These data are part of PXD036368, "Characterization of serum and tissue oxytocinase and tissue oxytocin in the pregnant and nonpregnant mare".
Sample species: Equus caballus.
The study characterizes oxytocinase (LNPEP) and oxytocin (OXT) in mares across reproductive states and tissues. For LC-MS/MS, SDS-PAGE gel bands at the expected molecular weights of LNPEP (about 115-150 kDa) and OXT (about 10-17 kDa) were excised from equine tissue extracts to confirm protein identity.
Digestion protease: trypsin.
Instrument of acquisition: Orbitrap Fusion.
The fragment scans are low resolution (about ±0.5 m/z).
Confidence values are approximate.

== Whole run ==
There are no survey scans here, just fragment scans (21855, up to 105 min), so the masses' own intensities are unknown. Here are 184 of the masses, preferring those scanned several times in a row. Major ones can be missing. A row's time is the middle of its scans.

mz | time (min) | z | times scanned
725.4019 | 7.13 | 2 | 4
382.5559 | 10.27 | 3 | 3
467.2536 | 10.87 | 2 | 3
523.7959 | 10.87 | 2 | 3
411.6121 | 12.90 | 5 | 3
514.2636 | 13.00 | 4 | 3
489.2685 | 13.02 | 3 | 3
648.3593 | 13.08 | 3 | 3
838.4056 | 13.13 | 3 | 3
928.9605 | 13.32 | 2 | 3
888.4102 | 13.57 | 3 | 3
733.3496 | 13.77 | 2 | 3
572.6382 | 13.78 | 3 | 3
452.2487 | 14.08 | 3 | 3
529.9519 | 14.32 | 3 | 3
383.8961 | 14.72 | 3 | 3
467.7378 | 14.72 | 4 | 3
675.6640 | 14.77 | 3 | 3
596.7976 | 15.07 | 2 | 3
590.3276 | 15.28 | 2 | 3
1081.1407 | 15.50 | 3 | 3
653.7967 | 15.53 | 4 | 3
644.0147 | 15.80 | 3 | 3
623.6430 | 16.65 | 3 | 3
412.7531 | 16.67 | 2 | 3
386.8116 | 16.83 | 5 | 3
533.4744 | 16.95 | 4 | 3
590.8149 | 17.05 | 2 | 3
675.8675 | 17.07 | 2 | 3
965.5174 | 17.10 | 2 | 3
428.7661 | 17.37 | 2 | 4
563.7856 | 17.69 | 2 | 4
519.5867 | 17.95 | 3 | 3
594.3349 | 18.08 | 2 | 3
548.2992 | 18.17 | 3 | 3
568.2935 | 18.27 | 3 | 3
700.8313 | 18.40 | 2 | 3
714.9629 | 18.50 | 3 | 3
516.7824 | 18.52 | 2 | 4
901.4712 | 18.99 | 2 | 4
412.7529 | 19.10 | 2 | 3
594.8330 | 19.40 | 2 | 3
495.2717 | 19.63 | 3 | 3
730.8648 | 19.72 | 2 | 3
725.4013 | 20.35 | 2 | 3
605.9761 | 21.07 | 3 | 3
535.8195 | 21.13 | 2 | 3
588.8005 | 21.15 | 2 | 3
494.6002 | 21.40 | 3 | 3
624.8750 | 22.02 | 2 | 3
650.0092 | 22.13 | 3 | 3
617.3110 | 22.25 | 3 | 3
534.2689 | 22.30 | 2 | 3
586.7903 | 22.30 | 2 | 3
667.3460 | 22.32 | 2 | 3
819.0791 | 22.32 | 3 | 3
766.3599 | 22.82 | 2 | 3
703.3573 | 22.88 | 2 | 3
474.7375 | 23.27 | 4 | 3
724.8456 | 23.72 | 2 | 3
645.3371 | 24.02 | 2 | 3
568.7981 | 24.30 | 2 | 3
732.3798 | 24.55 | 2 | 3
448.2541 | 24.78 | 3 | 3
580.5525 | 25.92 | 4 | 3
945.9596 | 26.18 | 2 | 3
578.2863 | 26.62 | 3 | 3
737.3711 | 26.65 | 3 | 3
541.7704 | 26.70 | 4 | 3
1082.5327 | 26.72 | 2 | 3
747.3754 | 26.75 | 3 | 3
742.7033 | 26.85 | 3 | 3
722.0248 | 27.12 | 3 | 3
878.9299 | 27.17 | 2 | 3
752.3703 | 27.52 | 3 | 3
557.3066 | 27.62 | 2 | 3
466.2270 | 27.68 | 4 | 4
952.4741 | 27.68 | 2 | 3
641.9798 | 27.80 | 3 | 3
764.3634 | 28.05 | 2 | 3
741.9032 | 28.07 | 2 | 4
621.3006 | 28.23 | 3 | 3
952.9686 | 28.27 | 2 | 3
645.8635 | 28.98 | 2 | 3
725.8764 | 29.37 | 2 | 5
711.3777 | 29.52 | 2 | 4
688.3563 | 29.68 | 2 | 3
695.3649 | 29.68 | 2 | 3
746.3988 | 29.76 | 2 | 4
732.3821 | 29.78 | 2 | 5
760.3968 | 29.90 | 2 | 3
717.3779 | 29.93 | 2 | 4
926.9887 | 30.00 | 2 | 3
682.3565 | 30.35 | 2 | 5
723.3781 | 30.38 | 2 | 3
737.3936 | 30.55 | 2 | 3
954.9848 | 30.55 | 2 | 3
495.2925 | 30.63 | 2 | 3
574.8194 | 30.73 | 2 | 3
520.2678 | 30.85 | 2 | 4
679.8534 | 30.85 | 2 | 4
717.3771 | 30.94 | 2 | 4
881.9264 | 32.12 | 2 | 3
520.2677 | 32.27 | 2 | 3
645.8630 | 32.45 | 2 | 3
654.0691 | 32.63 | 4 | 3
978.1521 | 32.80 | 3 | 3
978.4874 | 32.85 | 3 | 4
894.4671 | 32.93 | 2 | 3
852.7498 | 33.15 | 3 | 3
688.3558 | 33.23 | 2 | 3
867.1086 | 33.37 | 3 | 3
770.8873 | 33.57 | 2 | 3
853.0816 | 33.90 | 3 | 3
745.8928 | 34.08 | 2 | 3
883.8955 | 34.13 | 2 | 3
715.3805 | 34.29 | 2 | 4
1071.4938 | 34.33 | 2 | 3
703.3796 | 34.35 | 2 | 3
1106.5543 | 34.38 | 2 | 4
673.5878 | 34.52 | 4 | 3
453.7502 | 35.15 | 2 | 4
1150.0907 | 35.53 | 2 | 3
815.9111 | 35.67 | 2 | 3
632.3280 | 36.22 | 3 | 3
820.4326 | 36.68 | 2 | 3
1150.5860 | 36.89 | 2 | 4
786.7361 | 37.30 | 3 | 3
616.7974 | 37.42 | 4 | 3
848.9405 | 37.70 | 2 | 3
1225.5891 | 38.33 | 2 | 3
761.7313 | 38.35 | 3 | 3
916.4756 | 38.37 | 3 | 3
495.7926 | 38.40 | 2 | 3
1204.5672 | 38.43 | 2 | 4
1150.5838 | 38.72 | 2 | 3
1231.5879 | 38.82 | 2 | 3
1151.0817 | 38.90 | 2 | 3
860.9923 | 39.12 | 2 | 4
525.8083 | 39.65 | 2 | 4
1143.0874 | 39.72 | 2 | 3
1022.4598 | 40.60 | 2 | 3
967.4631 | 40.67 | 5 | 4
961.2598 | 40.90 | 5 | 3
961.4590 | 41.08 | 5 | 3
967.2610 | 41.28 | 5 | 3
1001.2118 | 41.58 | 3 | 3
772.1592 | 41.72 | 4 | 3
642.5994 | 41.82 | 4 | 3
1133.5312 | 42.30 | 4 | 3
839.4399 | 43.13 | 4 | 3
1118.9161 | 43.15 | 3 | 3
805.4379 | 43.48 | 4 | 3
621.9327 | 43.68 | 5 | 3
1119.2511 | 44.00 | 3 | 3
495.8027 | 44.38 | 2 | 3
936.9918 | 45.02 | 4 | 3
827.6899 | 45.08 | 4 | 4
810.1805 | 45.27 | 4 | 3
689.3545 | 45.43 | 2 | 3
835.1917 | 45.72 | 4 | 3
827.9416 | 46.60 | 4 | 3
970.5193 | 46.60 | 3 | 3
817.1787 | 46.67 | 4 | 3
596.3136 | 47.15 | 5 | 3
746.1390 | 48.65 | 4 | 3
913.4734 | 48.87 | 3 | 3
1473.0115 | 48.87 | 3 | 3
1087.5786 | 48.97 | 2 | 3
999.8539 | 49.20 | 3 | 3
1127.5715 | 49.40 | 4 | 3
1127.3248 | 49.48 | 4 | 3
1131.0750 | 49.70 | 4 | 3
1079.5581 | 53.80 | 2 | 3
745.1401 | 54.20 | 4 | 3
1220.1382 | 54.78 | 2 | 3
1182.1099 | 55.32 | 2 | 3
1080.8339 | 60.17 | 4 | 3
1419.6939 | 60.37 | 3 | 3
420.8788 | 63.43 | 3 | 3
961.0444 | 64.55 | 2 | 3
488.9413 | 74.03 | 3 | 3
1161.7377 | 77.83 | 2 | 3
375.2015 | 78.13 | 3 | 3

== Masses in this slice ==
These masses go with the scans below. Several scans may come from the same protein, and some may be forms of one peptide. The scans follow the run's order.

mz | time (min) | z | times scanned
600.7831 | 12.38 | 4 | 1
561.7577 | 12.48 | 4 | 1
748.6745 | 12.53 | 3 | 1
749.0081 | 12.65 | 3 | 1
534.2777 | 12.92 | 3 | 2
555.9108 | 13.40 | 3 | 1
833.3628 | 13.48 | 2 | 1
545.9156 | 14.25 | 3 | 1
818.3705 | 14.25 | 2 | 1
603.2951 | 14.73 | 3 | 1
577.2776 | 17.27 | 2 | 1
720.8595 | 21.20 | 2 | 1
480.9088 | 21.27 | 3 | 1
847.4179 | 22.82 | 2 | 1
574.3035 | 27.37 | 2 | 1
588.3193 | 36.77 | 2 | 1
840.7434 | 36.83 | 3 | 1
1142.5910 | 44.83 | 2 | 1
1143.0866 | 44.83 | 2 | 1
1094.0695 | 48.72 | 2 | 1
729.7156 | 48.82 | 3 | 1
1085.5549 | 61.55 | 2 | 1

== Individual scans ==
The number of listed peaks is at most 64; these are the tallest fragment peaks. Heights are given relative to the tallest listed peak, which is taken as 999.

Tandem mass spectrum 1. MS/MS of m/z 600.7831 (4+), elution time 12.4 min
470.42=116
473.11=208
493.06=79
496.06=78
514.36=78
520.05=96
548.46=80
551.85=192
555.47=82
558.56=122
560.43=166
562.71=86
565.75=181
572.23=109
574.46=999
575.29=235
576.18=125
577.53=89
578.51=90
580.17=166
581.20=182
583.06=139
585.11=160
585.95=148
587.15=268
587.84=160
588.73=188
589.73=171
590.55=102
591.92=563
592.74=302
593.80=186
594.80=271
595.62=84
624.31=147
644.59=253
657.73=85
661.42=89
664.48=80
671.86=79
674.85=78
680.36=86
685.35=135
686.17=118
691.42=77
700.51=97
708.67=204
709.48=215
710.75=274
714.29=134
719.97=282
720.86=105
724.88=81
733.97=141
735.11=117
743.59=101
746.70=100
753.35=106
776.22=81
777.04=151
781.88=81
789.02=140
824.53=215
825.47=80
ID: RRVDAVNQYANEC(+57.02)AEENHPK 90%
From: Spectrin alpha, erythrocytic 1 (SPTA1, F6ZK25)
Matched peaks:
y5: 624.31
y6: 753.35
y8(2+): 493.06
b13(2+): 789.02
y7 or b14(2+): 824.53

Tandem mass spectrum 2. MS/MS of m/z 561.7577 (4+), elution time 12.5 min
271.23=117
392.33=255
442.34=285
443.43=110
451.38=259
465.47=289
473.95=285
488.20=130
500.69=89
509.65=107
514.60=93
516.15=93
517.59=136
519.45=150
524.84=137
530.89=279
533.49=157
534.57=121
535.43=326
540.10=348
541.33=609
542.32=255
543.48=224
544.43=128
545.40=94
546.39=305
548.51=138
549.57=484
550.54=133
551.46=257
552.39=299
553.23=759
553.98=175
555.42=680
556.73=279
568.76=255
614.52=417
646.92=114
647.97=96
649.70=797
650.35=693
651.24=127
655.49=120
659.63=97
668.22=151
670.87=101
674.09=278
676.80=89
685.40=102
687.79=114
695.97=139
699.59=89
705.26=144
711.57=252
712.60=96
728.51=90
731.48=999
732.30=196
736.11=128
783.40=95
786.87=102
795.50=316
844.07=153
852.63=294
ID: RVDAVNQYANEC(+57.02)AEENHPK 90%
From: Spectrin alpha, erythrocytic 1 (SPTA1, F6ZK25)
Matched peaks:
y10(2+): 614.52
y11(2+): 649.70
y12(2+): 731.48
y13(2+): 795.50
y14(2+): 852.63
b4: 442.34
b5: 541.33
b5(2+): 271.23
b6: 655.49
b7: 783.40
b7(2+): 392.33
b8(2+): 473.95
b4 iso1: 443.43
b5 iso1: 542.32

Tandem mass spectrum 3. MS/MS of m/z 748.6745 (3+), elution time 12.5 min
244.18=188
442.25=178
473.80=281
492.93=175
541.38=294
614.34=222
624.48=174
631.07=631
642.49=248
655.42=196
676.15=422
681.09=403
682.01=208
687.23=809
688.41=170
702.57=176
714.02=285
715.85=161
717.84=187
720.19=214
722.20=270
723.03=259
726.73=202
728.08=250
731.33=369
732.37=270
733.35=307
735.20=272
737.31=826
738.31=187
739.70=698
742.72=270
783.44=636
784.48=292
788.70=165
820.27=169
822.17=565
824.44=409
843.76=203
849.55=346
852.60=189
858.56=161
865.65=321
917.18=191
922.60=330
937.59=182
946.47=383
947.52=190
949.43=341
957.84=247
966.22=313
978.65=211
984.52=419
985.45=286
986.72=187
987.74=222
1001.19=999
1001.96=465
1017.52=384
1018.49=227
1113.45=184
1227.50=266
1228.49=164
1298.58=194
Same neutral mass as scan 2, in a different charge state and at about the same time. The peaks in common include scan 2's b4, b5, b6, b7, b8(2+), y10(2+), y12(2+) and y14(2+).
ID: RVDAVNQYANEC(+57.02)AEENHPK 99%
From: Spectrin alpha, erythrocytic 1 (SPTA1, F6ZK25)
Matched peaks:
y2: 244.18
y5: 624.48
y7: 824.44
y8: 984.52
y8(2+): 492.93
y9: 1113.45
y10: 1227.50
y10(2+): 614.34
y11: 1298.58
y12(2+): 731.33
y14(2+): 852.60
y16(2+): 937.59
b4: 442.25
b5: 541.38
b6: 655.42
b7: 783.44
b8: 946.47
b8(2+): 473.80
b9: 1017.52
b11(2+): 631.07
b17(2+): 1001.19
precursor-H2O(3+): 742.72
b7 iso1: 784.48
b8 iso1: 947.52
y8 iso1: 985.45
b9 iso1: 1018.49
y10 iso1: 1228.49

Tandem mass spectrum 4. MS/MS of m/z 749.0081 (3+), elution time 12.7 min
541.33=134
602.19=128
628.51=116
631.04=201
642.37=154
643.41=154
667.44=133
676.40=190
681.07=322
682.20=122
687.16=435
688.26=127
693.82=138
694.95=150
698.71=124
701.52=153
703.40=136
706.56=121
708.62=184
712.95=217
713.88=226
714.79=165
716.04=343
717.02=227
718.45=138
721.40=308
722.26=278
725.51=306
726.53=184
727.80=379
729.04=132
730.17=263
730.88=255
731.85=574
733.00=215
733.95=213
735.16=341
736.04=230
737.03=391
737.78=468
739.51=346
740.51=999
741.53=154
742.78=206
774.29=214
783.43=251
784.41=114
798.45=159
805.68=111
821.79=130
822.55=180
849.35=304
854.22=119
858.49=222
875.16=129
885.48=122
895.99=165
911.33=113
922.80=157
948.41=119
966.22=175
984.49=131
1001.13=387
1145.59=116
ID: none found

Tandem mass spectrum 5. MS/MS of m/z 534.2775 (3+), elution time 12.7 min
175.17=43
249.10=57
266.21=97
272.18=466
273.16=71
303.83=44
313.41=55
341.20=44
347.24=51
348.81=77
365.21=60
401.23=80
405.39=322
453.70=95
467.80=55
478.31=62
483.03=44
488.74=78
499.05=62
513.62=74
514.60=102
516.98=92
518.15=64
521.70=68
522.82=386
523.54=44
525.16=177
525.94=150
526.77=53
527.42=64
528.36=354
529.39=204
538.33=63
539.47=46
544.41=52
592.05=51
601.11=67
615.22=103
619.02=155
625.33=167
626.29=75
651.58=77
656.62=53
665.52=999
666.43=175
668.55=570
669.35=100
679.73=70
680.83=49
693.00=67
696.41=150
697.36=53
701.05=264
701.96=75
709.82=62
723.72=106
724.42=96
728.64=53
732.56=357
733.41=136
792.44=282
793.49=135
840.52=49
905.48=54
ID: HQVIQADIASHEPR 99%
From: Spectrin alpha, erythrocytic 1 (SPTA1, F6ZK25)
Matched peaks:
y1: 175.17
y2: 272.18
y3: 401.23
y4: 538.33
y5: 625.33
y6: 696.41
y7(2+): 405.39
y11(2+): 619.02
y12(2+): 668.55
y13(2+): 732.56
b2: 266.21
b3: 365.21
b4: 478.31
b7: 792.44
b8: 905.48
b12(2+): 665.52
b2-NH3: 249.10
b3-H2O: 347.24
b8(2+) or y8-H2O(2+): 453.70
precursor-H2O(3+): 528.36
y5 iso1: 626.29
y6 iso1: 697.36
b7 iso1: 793.49

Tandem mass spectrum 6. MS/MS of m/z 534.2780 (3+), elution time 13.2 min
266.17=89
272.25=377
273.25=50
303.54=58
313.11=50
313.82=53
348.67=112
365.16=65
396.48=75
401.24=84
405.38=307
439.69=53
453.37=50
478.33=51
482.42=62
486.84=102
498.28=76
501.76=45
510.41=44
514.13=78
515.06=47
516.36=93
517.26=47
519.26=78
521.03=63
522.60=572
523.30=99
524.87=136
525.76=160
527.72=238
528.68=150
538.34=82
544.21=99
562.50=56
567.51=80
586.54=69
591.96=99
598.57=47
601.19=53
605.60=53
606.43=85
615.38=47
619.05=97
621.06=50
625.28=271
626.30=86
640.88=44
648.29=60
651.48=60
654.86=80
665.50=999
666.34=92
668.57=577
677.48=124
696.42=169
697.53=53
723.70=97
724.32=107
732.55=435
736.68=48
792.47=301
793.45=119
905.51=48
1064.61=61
The same precursor as scan 5. The peaks in common include scan 5's y3, y4, y5, y6, y7(2+), y11(2+), y12(2+) and y13(2+).
ID: HQVIQADIASHEPR 99%
From: Spectrin alpha, erythrocytic 1 (SPTA1, F6ZK25)
Matched peaks:
y2: 272.25
y3: 401.24
y4: 538.34
y5: 625.28
y6: 696.42
y6(2+): 348.67
y7(2+): 405.38
y9(2+): 498.28
y10(2+): 562.50
y11(2+): 619.05
y12(2+): 668.57
y13(2+): 732.55
b2: 266.17
b3: 365.16
b4: 478.33
b5: 606.43
b6: 677.48
b7: 792.47
b8: 905.51
b8(2+): 453.37
b12(2+): 665.50
b10-H2O(2+): 523.30
b11-H2O(2+): 591.96
y5 iso1: 626.30
y6 iso1: 697.53
b7 iso1: 793.45

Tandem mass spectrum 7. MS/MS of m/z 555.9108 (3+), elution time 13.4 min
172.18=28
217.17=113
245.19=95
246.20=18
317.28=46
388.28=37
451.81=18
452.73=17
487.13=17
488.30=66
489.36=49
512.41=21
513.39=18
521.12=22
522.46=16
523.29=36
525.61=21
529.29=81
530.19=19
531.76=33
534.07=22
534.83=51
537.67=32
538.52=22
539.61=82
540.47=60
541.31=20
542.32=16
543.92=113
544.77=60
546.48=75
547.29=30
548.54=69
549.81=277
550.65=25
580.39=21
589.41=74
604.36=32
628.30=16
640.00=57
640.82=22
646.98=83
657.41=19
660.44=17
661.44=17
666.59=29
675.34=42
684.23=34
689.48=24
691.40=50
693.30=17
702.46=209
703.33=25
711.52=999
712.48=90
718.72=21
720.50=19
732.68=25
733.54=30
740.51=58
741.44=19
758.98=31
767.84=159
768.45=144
ID: MIEDDHYASDTAAAR 99%
From: Spectrin alpha, erythrocytic 1 (SPTA1, F6ZK25)
Matched peaks:
y3: 317.28
y4: 388.28
y7: 691.40
y12(2+): 646.98
y13(2+): 711.52
y14(2+): 767.84
b2: 245.19
b8(2+): 488.30
b11(2+): 640.00
b12(2+): 675.34
a2: 217.17

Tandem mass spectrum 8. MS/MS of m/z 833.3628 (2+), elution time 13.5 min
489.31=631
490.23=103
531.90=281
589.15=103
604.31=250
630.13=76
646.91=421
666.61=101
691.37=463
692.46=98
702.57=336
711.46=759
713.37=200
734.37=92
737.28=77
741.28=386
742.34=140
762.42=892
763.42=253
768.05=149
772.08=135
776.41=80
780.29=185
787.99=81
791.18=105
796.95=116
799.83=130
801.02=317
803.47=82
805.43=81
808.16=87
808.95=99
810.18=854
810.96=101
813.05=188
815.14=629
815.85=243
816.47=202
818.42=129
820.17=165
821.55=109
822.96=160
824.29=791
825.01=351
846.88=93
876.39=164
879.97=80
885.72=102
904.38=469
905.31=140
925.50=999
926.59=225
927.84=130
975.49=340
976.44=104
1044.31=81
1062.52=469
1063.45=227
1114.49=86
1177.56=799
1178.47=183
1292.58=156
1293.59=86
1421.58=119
Same neutral mass as scan 7, at another charge and at about the same time. The peaks in common include that scan's y7, y12(2+), y13(2+) and y14(2+).
ID: MIEDDHYASDTAAAR 99%
From: Spectrin alpha, erythrocytic 1 (SPTA1, F6ZK25)
Matched peaks:
y5: 489.31
y7: 691.37
y8: 762.42
y9: 925.50
y10: 1062.52
y11: 1177.56
y12: 1292.58
y12(2+): 646.91
y13: 1421.58
y13(2+): 711.46
y14(2+): 768.05
b6: 741.28
b7: 904.38
b8: 975.49
b14-H2O(2+): 737.28
a6: 713.37
a7: 876.39
y10(2+) or b9(2+): 531.90
b5 or y6: 604.31
precursor-H2O(2+): 824.29
y5 iso1: 490.23
y7 iso1: 692.46
b6 iso1: 742.34
y8 iso1: 763.42
b7 iso1: 905.31
y9 iso1: 926.59
b8 iso1: 976.44
y10 iso1: 1063.45
y11 iso1: 1178.47
y12 iso1: 1293.59

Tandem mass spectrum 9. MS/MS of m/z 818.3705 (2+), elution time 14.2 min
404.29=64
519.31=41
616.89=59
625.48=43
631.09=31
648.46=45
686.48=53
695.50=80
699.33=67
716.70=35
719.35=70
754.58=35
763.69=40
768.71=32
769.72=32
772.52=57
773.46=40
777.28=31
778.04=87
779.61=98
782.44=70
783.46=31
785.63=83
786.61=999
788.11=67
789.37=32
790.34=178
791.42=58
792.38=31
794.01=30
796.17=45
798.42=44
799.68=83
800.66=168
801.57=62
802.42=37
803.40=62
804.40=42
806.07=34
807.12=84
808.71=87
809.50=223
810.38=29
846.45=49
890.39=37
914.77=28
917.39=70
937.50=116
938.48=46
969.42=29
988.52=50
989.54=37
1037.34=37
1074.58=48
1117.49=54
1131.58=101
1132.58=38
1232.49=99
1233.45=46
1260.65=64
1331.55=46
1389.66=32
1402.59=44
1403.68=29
ID: M(+15.99)VEEGHFAAEDVASK 99%
From: Spectrin alpha, erythrocytic 1 (SPTA1, F6ZK25)
Matched peaks:
y4: 404.29
y5: 519.31
y6: 648.46
y7: 719.35
y8: 790.34
y9: 937.50
y10: 1074.58
y11: 1131.58
y12: 1260.65
y13: 1389.66
y13(2+): 695.50
b6: 699.33
b7: 846.45
b8: 917.39
b9: 988.52
b10: 1117.49
b11: 1232.49
b12: 1331.55
b13: 1402.59
precursor-H2O(2+): 809.50
y8 iso1: 791.42
y9 iso1: 938.48
b9 iso1: 989.54
y11 iso1: 1132.58
b11 iso1: 1233.45
b13 iso1: 1403.68

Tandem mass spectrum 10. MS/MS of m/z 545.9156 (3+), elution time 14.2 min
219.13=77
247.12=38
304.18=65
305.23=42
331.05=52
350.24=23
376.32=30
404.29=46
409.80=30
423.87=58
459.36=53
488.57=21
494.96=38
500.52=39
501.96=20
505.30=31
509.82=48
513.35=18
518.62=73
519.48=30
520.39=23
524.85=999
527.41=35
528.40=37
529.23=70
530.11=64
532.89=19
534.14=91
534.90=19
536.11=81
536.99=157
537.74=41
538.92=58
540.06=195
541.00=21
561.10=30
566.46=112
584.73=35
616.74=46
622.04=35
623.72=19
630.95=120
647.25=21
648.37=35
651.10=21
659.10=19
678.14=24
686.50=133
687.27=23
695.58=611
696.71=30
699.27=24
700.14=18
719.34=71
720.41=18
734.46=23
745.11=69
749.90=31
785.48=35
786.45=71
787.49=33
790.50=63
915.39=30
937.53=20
The same neutral mass as scan 9, in a different charge state and at about the same time. Shared peaks include that scan's b6, y4, y6, y7, y8, y9 and y13(2+).
ID: M(+15.99)VEEGHFAAEDVASK 99%
From: Spectrin alpha, erythrocytic 1 (SPTA1, F6ZK25)
Matched peaks:
y4: 404.29
y6: 648.37
y7: 719.34
y8: 790.50
y9: 937.53
y11(2+): 566.46
y12(2+): 630.95
y13(2+): 695.58
b2: 247.12
b3: 376.32
b4: 505.30
b6: 699.27
b8(2+): 459.36
y13-H2O(2+): 686.50
a2: 219.13
a5: 534.14
precursor-H2O(3+): 540.06
y7 iso1: 720.41

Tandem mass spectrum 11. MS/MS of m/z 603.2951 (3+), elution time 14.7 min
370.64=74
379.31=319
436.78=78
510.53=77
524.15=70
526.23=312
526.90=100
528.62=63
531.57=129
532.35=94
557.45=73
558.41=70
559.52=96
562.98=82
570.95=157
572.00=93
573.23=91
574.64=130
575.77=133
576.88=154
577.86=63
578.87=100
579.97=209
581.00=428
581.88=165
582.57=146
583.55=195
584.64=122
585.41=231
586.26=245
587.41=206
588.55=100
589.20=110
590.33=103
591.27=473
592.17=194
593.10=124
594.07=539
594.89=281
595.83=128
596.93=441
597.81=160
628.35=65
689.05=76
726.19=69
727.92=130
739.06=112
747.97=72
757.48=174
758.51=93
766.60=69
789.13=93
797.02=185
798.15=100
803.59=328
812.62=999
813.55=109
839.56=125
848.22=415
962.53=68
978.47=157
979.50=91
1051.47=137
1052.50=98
ID: IAEDKSYEDPTNIQGK 99%
From: Spectrin alpha, erythrocytic 1 (SPTA1, F6ZK25)
Matched peaks:
y5: 559.52
y7: 757.48
y7(2+): 379.31
y8(2+): 436.78
y13(2+): 747.97
y14(2+): 812.62
y15(2+): 848.22
b5: 557.45
b9: 1051.47
b9(2+): 526.23
b13(2+) or y13-H2O(2+): 739.06
y7 iso1: 758.51
b9 iso1: 1052.50

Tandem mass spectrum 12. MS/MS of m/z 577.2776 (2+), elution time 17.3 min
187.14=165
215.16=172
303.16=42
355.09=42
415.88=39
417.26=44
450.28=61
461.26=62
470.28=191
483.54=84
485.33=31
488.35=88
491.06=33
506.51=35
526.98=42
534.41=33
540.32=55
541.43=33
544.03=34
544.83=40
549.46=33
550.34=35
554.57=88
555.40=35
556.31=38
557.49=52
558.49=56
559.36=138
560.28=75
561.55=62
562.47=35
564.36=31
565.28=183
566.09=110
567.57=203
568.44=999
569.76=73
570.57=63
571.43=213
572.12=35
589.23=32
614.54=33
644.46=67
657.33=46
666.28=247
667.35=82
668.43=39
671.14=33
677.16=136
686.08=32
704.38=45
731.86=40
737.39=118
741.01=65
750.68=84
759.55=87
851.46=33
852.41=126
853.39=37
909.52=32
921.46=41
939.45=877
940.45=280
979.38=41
ID: TLSDATDFQR 99%
From: Spectrin alpha, erythrocytic 1 (SPTA1, F6ZK25)
Matched peaks:
y2: 303.16
y3: 450.28
y4: 565.28
y5: 666.28
y6: 737.39
y7: 852.41
y8: 939.45
b2: 215.16
b4: 417.26
b5: 488.35
b6: 589.23
b7: 704.38
b8: 851.46
b9: 979.38
y8-H2O: 921.46
a2: 187.14
b5-H2O or y8(2+): 470.28
precursor-H2O(2+): 568.44
y5 iso1: 667.35
y7 iso1: 853.39
y8 iso1: 940.45

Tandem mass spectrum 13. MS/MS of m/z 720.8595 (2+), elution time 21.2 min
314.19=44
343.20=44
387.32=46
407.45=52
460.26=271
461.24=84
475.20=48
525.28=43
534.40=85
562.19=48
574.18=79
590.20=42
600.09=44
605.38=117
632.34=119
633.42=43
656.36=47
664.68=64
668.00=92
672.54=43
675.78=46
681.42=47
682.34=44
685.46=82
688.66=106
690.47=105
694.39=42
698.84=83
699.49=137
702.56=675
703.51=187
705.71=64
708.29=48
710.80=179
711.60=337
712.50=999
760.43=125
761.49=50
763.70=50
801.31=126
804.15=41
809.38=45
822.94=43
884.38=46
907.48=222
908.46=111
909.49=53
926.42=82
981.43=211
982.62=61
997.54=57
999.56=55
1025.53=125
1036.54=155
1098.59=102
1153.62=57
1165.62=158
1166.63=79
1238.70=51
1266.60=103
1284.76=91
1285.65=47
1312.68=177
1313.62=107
ID: KFEEFQGDLTAR 99%
From: Spectrin alpha, erythrocytic 1 (SPTA1, F6ZK25)
Matched peaks:
y4: 460.26
y6: 632.34
y7: 760.43
y8: 907.48
y9: 1036.54
y10: 1165.62
y11: 1312.68
b4: 534.40
b5: 681.42
b6: 809.38
b8: 981.43
b11: 1266.60
b3-H2O: 387.32
a11: 1238.70
precursor-H2O(2+): 711.60
y4 iso1: 461.24
y6 iso1: 633.42
y7 iso1: 761.49
y8 iso1: 908.46
b8 iso1: 982.62
y10 iso1: 1166.63
y11 iso1: 1313.62

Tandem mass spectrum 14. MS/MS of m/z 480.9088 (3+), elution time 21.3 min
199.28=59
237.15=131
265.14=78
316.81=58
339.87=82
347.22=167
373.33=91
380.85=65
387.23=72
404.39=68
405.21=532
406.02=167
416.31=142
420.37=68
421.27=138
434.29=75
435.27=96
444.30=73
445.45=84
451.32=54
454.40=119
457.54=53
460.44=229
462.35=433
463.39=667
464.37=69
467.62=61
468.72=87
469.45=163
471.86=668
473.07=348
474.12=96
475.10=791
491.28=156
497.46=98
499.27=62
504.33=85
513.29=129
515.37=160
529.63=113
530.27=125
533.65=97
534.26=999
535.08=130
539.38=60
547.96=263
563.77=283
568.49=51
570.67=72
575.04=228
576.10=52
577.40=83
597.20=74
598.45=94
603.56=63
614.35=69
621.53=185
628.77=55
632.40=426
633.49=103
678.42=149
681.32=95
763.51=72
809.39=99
Same neutral mass as scan 13, in a different charge state and at about the same time. Shared peaks include scan 13's b4, b5, b6, y4 and y6.
ID: KFEEFQGDLTAR 99%
From: Spectrin alpha, erythrocytic 1 (SPTA1, F6ZK25)
Matched peaks:
y3: 347.22
y4: 460.44
y6: 632.40
y6(2+): 316.81
y7(2+): 380.85
y8(2+): 454.40
b4: 534.26
b5: 681.32
b6: 809.39
b8(2+): 491.28
b9(2+): 547.96
b10(2+): 598.45
y6-H2O: 614.35
b3-H2O: 387.23
b3 or b6(2+): 405.21
precursor-H2O(3+): 475.10
b4 iso1: 535.08
y6 iso1: 633.49

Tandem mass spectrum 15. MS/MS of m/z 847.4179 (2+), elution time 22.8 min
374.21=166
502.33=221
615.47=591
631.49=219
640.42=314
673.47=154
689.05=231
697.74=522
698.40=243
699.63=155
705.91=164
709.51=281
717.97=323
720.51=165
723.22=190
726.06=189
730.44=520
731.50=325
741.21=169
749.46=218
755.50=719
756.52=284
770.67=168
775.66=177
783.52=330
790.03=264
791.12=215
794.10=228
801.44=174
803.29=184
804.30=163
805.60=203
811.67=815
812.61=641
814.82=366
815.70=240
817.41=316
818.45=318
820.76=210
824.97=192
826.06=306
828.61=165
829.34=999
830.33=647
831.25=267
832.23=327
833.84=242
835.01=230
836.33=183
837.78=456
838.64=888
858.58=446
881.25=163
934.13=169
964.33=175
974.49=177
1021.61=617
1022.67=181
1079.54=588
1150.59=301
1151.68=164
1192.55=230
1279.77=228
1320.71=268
ID: LADDEEYKDIQNLK 99%
From: Spectrin alpha, erythrocytic 1 (SPTA1, F6ZK25)
Matched peaks:
y3: 374.21
y4: 502.33
y5: 615.47
y6: 730.44
y7: 858.58
y8: 1021.61
y9: 1150.59
y10: 1279.77
y10(2+): 640.42
y11(2+): 697.74
y12(2+): 755.50
b6: 673.47
b7: 836.33
b8: 964.33
b9: 1079.54
b10: 1192.55
b11: 1320.71
b12(2+): 717.97
precursor-H2O(2+): 838.64
y8 iso1: 1022.67
y9 iso1: 1151.68

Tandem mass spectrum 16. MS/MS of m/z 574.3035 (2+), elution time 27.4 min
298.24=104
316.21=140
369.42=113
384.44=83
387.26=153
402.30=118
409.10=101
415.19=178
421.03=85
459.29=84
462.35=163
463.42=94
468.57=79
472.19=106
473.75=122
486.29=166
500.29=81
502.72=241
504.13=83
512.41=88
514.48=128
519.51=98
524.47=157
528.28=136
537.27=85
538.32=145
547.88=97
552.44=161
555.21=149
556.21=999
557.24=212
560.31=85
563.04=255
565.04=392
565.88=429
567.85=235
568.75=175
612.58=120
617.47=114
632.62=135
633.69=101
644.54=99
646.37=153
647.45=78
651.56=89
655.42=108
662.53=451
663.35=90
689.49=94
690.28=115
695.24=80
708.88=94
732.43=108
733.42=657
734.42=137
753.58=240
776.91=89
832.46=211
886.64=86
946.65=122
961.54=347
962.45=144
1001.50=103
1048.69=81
ID: VSEVASLWEK 99%
From: Spectrin alpha, erythrocytic 1 (SPTA1, F6ZK25)
Matched peaks:
y3: 462.35
y5: 662.53
y6: 733.42
y7: 832.46
y8: 961.54
y9: 1048.69
b3: 316.21
b4: 415.19
b5: 486.29
b9: 1001.50
b3-H2O: 298.24
a4: 387.26
precursor-H2O(2+): 565.04
y5 iso1: 663.35
y6 iso1: 734.42
y8 iso1: 962.45

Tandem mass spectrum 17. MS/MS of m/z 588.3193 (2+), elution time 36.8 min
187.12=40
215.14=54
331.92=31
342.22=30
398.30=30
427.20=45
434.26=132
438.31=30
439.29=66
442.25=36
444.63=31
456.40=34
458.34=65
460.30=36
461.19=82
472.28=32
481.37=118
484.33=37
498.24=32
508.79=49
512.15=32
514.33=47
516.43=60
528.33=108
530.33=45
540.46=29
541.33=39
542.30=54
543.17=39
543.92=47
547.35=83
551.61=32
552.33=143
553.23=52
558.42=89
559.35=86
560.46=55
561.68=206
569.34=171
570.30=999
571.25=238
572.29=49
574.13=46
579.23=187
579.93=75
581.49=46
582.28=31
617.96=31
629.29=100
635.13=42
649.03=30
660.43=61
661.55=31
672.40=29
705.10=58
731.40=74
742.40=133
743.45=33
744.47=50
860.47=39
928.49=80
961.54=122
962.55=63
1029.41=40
ID: DVTEAILWTK 99%
From: Spectrin alpha, erythrocytic 1 (SPTA1, F6ZK25)
Matched peaks:
y3: 434.26
y4: 547.35
y5: 660.43
y6: 731.40
y7: 860.47
y8: 961.54
y8(2+): 481.37
b2: 215.14
b6: 629.29
b7: 742.40
b8: 928.49
y4-NH3: 530.33
b4-H2O: 427.20
b5-H2O: 498.24
a2: 187.12
precursor-H2O(2+): 579.23
y5 iso1: 661.55
b7 iso1: 743.45
y8 iso1: 962.55

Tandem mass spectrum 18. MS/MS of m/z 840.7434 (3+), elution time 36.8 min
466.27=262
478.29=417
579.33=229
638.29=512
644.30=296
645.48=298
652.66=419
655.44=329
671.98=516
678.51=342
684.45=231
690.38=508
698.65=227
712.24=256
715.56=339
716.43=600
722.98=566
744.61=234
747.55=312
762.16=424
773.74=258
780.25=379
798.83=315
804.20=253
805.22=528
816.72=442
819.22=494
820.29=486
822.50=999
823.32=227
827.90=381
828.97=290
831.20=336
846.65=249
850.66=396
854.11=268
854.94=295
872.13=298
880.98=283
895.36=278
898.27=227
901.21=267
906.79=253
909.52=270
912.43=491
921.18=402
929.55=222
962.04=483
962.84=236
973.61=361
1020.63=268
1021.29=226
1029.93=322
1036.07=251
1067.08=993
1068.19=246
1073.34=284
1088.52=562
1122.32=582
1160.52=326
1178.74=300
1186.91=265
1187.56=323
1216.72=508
ID: EKEPIVDNTNYGADEEAAEALLK picked at isotope +1 99%
From: Spectrin alpha, erythrocytic 1 (SPTA1, F6ZK25)
Matched peaks:
y6: 644.30
y7: 715.56
y9: 973.61
y10: 1088.52
y12: 1216.72
y13(2+): 690.38
y14(2+): 747.55
y16(2+): 854.94
y17(2+): 912.43
y18(2+): 962.04
y20(2+): 1067.08
b11(2+): 652.66
b13(2+): 716.43
b4-H2O: 466.27
b5-H2O: 579.33
b17-H2O(2+): 929.55

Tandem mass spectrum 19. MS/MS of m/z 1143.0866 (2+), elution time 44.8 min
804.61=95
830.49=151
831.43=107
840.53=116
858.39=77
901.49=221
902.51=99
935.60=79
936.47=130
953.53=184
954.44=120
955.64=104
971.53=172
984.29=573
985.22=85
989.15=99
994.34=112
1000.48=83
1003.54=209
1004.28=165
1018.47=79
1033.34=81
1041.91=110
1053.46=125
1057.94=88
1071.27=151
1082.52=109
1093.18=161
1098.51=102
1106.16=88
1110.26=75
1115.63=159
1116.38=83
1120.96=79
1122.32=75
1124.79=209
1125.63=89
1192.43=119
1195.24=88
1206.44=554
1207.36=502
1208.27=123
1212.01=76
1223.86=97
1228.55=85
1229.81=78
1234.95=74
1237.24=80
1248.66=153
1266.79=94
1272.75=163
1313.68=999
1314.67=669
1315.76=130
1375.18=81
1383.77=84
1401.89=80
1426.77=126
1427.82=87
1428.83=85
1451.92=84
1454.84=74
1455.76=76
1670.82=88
ID: TTLINADELPTDVAGGEALLDR picked at isotope +1 90%
From: Spectrin alpha, erythrocytic 1 (SPTA1, F6ZK25)
Matched peaks:
y8: 830.49
y9: 901.49
y10: 1000.48
y11: 1115.63
y13: 1313.68
y14: 1426.77
y16: 1670.82
b8: 858.39
b9: 971.53
b13: 1383.77
b14: 1454.84
y11-NH3: 1098.51
b9-H2O: 953.53
y9 iso1: 902.51
y13 iso1: 1314.67
y14 iso1: 1427.82
b14 iso1: 1455.76

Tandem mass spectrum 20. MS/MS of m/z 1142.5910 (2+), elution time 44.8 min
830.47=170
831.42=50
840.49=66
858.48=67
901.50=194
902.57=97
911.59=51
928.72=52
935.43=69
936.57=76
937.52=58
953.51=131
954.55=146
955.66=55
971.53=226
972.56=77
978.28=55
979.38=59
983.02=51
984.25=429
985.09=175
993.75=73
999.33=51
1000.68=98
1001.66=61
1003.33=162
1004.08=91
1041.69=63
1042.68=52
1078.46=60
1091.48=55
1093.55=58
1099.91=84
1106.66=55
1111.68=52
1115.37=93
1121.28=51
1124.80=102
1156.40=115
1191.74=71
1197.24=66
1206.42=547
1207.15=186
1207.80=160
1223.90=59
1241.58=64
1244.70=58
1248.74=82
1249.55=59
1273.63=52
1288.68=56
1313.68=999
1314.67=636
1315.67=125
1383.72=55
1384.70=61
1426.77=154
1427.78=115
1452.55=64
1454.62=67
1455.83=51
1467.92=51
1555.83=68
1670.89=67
ID: TTLINADELPTDVAGGEALLDR 99%
From: Spectrin alpha, erythrocytic 1 (SPTA1, F6ZK25)
Matched peaks:
y8: 830.47
y9: 901.50
y10: 1000.68
y13: 1313.68
y14: 1426.77
y15: 1555.83
y16: 1670.89
y20(2+): 1041.69
b8: 858.48
b9: 971.53
b13: 1383.72
b14: 1454.62
b8-H2O: 840.49
b9-H2O: 953.51
b9-NH3: 954.55
y8 iso1: 831.42
y9 iso1: 902.57
b9-NH3 iso1: 955.66
b9 iso1: 972.56
y10 iso1: 1001.66
y13 iso1: 1314.67
y14 iso1: 1427.78

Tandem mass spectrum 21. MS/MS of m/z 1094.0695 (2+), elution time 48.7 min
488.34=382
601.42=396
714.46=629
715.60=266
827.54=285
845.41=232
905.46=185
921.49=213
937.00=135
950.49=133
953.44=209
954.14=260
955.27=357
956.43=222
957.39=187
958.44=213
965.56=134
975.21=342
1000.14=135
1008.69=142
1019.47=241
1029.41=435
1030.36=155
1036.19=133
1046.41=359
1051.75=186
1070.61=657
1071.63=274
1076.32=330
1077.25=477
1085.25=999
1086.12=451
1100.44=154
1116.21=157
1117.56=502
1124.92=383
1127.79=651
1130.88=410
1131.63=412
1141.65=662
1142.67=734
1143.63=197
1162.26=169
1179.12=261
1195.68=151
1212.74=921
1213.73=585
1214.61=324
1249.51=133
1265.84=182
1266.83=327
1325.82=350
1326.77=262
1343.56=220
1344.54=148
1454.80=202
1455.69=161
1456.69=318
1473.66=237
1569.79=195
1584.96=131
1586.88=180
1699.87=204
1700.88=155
ID: QQAFEEELAANEILLNNLK 99%
From: Spectrin alpha, erythrocytic 1 (SPTA1, F6ZK25)
Matched peaks:
y4: 488.34
y5: 601.42
y6: 714.46
y7: 827.54
y9: 1070.61
y10: 1141.65
y11: 1212.74
y12: 1325.82
y13: 1454.80
b9: 1046.41
b10: 1117.56
b13: 1473.66
b14: 1586.88
b15: 1699.87
y11-NH3: 1195.68
y16-H2O(2+): 921.49
b7-NH3: 845.41
b8-NH3: 958.44
b10-NH3: 1100.44
b12-NH3: 1343.56
b13-NH3: 1456.69
b14-NH3: 1569.79
precursor-H2O(2+): 1085.25
y6 iso1: 715.60
y9 iso1: 1071.63
y11 iso1: 1213.73
y12 iso1: 1326.77
b12-NH3 iso1: 1344.54
b15 iso1: 1700.88

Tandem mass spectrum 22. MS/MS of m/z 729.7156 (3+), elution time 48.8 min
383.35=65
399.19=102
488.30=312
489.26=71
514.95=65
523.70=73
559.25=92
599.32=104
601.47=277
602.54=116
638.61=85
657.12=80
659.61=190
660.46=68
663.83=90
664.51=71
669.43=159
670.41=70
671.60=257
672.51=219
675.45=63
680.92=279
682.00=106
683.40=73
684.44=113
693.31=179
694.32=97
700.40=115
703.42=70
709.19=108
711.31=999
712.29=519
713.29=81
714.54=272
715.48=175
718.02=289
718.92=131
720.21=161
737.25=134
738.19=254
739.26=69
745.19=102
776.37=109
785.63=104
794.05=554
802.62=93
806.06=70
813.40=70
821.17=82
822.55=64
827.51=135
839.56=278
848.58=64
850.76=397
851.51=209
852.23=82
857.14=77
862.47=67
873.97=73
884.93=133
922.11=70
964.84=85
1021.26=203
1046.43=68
Same neutral mass as scan 21, in a different charge state and at about the same time. The peaks in common include scan 21's b9, y4, y5, y6 and y7.
ID: QQAFEEELAANEILLNNLK 90%
From: Spectrin alpha, erythrocytic 1 (SPTA1, F6ZK25)
Matched peaks:
y4: 488.30
y5: 601.47
y6: 714.54
y7: 827.51
y12(2+): 663.83
y15(2+): 857.14
b7: 862.47
b9: 1046.43
b9(2+): 523.70
b10(2+): 559.25
b12(2+): 680.92
b14(2+): 794.05
b15(2+): 850.76
b17(2+): 964.84
b9-H2O(2+): 514.95
b18(2+) or y18-H2O(2+): 1021.26
y4 iso1: 489.26
y5 iso1: 602.54

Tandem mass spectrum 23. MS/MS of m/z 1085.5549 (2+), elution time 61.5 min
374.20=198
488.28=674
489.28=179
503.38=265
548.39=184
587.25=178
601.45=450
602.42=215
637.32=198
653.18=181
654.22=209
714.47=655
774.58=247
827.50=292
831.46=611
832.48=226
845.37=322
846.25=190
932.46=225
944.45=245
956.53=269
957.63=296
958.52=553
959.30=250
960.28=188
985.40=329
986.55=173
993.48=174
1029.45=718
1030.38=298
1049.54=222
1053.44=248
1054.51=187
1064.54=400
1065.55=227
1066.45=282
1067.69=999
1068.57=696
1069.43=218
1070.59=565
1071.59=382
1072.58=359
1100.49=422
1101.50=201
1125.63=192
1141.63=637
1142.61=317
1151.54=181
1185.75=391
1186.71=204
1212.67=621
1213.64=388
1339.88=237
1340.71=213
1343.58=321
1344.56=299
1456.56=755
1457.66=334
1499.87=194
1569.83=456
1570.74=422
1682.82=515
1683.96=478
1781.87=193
Relative to scan 21, the neutral mass is about 17.03 Da lighter. Recurring here: that scan's y4, y5, y6, y7, y9, y10 and y11. Shifted by that mass: scan 21's b9 to 1029.45, b10 to 1100.49, b13 to 1456.56, b14 to 1569.83, b15 to 1682.82.
ID: (-17.03)-QQAFEEELAANEILLNNLK 99%
From: Spectrin alpha, erythrocytic 1 (SPTA1, F6ZK25)
Matched peaks:
y3: 374.20
y4: 488.28
y5: 601.45
y6: 714.47
y7: 827.50
y8: 956.53
y9: 1070.59
y10: 1141.63
y11: 1212.67
b5: 587.25
b7: 845.37
b8: 958.52
b9: 1029.45
b10: 1100.49
b12: 1343.58
b13: 1456.56
b14: 1569.83
b15: 1682.82
y4 iso1: 489.28
y5 iso1: 602.42
b7 iso1: 846.25
b9 iso1: 1030.38
y9 iso1: 1071.59
b10 iso1: 1101.50
y10 iso1: 1142.61
y11 iso1: 1213.64
b12 iso1: 1344.56
b13 iso1: 1457.66
b14 iso1: 1570.74
b15 iso1: 1683.96

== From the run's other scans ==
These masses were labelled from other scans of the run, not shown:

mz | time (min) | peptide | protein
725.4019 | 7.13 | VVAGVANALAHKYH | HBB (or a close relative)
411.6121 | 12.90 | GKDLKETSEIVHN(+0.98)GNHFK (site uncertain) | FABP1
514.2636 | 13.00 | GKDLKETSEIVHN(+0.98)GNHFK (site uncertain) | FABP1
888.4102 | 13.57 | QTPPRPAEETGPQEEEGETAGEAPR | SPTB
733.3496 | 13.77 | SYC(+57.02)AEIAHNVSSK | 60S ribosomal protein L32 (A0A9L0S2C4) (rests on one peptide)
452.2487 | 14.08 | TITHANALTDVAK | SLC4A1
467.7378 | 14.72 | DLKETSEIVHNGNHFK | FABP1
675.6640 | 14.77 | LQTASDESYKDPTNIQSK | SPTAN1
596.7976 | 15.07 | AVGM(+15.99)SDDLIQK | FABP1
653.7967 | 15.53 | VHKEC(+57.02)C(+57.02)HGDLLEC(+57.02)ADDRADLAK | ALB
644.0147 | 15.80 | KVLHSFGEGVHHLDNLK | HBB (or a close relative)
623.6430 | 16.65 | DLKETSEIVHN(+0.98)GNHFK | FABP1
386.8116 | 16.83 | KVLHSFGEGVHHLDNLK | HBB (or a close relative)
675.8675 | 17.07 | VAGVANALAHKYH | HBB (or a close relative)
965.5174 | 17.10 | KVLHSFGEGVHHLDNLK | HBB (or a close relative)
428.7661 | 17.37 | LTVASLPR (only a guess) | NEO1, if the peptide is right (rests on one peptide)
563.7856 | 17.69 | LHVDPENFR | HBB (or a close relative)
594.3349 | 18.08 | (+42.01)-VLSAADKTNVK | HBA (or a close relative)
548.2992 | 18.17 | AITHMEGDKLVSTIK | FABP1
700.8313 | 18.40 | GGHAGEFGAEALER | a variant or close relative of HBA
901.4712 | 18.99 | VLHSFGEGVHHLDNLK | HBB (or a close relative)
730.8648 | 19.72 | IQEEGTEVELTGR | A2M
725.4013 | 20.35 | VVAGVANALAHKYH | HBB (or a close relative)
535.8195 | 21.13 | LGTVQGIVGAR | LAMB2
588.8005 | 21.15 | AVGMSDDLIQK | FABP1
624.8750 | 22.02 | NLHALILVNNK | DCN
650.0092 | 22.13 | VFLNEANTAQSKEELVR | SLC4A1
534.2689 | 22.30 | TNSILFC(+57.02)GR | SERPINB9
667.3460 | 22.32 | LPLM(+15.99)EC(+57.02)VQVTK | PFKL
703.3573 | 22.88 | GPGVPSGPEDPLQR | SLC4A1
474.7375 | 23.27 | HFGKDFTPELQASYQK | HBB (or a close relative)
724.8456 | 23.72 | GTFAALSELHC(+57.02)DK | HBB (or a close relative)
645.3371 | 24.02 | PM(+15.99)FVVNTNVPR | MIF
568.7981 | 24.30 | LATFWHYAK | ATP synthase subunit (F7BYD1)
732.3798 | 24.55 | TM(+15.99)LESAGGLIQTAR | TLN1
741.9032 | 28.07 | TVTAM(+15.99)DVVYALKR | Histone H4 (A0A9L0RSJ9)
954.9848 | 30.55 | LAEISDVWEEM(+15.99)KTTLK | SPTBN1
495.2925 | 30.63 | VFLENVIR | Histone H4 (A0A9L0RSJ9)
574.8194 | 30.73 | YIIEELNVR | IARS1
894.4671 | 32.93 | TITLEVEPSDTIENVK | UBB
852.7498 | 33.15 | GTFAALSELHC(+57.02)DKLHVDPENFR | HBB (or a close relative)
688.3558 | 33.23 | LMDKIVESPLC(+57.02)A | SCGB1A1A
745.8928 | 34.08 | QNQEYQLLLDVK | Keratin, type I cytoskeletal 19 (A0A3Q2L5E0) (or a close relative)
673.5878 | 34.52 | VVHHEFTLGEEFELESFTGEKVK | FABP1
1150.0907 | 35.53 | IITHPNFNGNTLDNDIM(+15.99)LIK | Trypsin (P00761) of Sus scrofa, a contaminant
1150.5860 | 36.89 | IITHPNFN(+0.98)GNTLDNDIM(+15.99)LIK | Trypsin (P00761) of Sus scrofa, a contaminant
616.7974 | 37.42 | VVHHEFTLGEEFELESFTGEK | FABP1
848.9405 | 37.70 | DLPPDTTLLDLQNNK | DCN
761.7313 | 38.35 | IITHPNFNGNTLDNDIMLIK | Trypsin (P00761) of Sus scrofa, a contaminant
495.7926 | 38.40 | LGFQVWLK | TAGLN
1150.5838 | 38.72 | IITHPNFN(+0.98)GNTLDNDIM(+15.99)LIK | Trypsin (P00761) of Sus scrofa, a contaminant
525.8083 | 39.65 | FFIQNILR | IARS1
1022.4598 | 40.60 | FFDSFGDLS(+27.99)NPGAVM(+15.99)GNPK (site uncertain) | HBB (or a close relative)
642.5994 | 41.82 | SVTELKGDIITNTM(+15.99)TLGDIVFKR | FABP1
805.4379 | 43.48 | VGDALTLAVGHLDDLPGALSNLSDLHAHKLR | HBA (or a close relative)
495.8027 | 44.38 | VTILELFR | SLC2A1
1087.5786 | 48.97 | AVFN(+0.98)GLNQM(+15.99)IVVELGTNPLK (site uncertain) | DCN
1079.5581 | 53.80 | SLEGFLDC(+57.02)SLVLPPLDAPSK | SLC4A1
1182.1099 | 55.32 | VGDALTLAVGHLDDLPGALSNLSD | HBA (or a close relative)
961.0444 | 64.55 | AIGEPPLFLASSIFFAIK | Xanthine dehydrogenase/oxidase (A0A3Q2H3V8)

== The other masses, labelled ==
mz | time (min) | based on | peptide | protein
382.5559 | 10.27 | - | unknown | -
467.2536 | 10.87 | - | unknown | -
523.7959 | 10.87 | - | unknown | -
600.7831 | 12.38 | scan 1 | RRVDAVNQYANEC(+57.02)AEENHPK | SPTA1
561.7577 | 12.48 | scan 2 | RVDAVNQYANEC(+57.02)AEENHPK | SPTA1
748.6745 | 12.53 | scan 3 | RVDAVNQYANEC(+57.02)AEENHPK | SPTA1
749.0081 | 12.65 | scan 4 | unknown | -
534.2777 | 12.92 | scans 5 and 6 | HQVIQADIASHEPR | SPTA1
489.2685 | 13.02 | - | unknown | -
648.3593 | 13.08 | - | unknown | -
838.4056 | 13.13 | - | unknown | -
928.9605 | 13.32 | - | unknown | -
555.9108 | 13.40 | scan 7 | MIEDDHYASDTAAAR | SPTA1
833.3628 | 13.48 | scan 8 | MIEDDHYASDTAAAR | SPTA1
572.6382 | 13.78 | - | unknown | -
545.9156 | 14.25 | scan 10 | M(+15.99)VEEGHFAAEDVASK | SPTA1
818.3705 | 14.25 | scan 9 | M(+15.99)VEEGHFAAEDVASK | SPTA1
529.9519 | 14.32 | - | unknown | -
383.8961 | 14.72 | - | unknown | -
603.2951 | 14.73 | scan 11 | IAEDKSYEDPTNIQGK | SPTA1
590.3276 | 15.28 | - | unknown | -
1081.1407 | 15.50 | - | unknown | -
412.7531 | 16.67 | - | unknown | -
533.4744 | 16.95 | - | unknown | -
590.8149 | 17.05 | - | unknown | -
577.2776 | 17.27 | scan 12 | TLSDATDFQR | SPTA1
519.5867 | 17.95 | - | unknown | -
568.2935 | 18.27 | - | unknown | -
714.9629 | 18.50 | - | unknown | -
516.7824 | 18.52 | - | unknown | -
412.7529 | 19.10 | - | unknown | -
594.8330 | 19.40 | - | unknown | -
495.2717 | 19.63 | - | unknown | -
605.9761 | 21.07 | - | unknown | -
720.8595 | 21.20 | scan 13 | KFEEFQGDLTAR | SPTA1
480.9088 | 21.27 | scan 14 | KFEEFQGDLTAR | SPTA1
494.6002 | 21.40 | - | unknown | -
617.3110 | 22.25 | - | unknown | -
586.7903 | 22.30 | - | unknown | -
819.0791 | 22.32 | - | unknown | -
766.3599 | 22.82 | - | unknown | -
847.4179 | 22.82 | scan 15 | LADDEEYKDIQNLK | SPTA1
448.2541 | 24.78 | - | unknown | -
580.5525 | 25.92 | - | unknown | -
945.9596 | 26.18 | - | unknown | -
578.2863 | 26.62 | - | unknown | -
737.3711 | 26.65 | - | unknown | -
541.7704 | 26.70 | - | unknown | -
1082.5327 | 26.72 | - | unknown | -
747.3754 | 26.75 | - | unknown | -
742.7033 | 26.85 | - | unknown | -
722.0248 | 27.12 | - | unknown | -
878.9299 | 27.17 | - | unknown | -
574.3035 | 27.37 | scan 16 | VSEVASLWEK | SPTA1
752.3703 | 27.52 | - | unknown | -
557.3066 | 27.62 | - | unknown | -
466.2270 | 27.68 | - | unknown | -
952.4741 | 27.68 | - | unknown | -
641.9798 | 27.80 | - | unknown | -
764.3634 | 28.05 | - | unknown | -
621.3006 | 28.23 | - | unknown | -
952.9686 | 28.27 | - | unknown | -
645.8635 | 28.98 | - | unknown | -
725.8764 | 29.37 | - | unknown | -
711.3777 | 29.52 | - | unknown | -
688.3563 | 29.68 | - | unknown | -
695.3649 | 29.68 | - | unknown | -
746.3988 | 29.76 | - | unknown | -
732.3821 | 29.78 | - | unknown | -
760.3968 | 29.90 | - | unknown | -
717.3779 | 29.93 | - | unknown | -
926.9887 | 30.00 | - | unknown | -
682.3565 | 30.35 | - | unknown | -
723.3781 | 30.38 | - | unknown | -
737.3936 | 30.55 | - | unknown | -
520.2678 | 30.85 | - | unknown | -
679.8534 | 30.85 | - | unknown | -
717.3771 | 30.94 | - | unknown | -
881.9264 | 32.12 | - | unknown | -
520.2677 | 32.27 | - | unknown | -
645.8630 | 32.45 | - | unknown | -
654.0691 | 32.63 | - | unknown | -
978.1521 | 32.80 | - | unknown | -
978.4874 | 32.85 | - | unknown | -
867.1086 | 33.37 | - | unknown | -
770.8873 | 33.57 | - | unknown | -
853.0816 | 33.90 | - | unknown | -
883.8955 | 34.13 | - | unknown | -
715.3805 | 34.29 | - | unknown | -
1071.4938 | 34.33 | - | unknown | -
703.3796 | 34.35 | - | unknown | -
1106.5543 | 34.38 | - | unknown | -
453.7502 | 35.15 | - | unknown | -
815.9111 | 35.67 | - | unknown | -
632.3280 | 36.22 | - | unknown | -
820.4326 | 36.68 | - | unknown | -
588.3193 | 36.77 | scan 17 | DVTEAILWTK | SPTA1
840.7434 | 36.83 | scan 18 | EKEPIVDNTNYGADEEAAEALLK picked at isotope +1 | SPTA1
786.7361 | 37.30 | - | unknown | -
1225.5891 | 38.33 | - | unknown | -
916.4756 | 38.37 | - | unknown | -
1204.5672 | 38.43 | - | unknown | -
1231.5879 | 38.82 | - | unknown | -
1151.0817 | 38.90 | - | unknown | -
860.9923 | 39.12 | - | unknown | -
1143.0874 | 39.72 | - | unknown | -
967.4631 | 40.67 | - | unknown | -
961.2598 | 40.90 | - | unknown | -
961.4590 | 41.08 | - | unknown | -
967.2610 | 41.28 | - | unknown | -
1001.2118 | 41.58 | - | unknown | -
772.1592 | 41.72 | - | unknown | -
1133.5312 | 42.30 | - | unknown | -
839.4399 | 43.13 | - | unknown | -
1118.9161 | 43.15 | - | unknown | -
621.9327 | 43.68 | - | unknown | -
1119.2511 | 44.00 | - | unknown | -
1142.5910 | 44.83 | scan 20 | TTLINADELPTDVAGGEALLDR | SPTA1
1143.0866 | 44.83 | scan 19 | TTLINADELPTDVAGGEALLDR picked at isotope +1 | SPTA1
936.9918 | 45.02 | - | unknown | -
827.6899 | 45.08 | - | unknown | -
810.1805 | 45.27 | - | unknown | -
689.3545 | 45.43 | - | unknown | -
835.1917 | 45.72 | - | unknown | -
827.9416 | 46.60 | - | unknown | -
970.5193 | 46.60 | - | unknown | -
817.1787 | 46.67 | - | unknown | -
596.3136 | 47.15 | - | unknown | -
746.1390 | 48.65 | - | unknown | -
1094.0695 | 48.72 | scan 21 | QQAFEEELAANEILLNNLK | SPTA1
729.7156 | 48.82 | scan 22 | QQAFEEELAANEILLNNLK | SPTA1
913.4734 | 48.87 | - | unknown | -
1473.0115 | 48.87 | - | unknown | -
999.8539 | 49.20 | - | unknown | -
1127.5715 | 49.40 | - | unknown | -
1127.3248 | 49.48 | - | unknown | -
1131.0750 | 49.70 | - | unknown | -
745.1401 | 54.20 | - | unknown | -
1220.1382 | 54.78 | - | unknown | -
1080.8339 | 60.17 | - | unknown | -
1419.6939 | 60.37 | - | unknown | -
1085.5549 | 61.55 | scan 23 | (-17.03)-QQAFEEELAANEILLNNLK | SPTA1
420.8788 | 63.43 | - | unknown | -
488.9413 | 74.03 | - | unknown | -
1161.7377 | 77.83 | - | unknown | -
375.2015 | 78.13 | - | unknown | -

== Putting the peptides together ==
- Scans 1, 2, 3, 5, 6, 7, 8, 9, 10, 11, 12, 13, 14, 15, 16, 17, 18, 19, 20, 21, 22 and 23: 14 peptides of Spectrin alpha, erythrocytic 1 (SPTA1, F6ZK25). These scans cover residues 66-81, 190-201, 203-222, 250-259, 263-272, 381-402, 595-608, 614-632, 638-662, 826-839, 850-864 and 908-930 of its 2320 residues.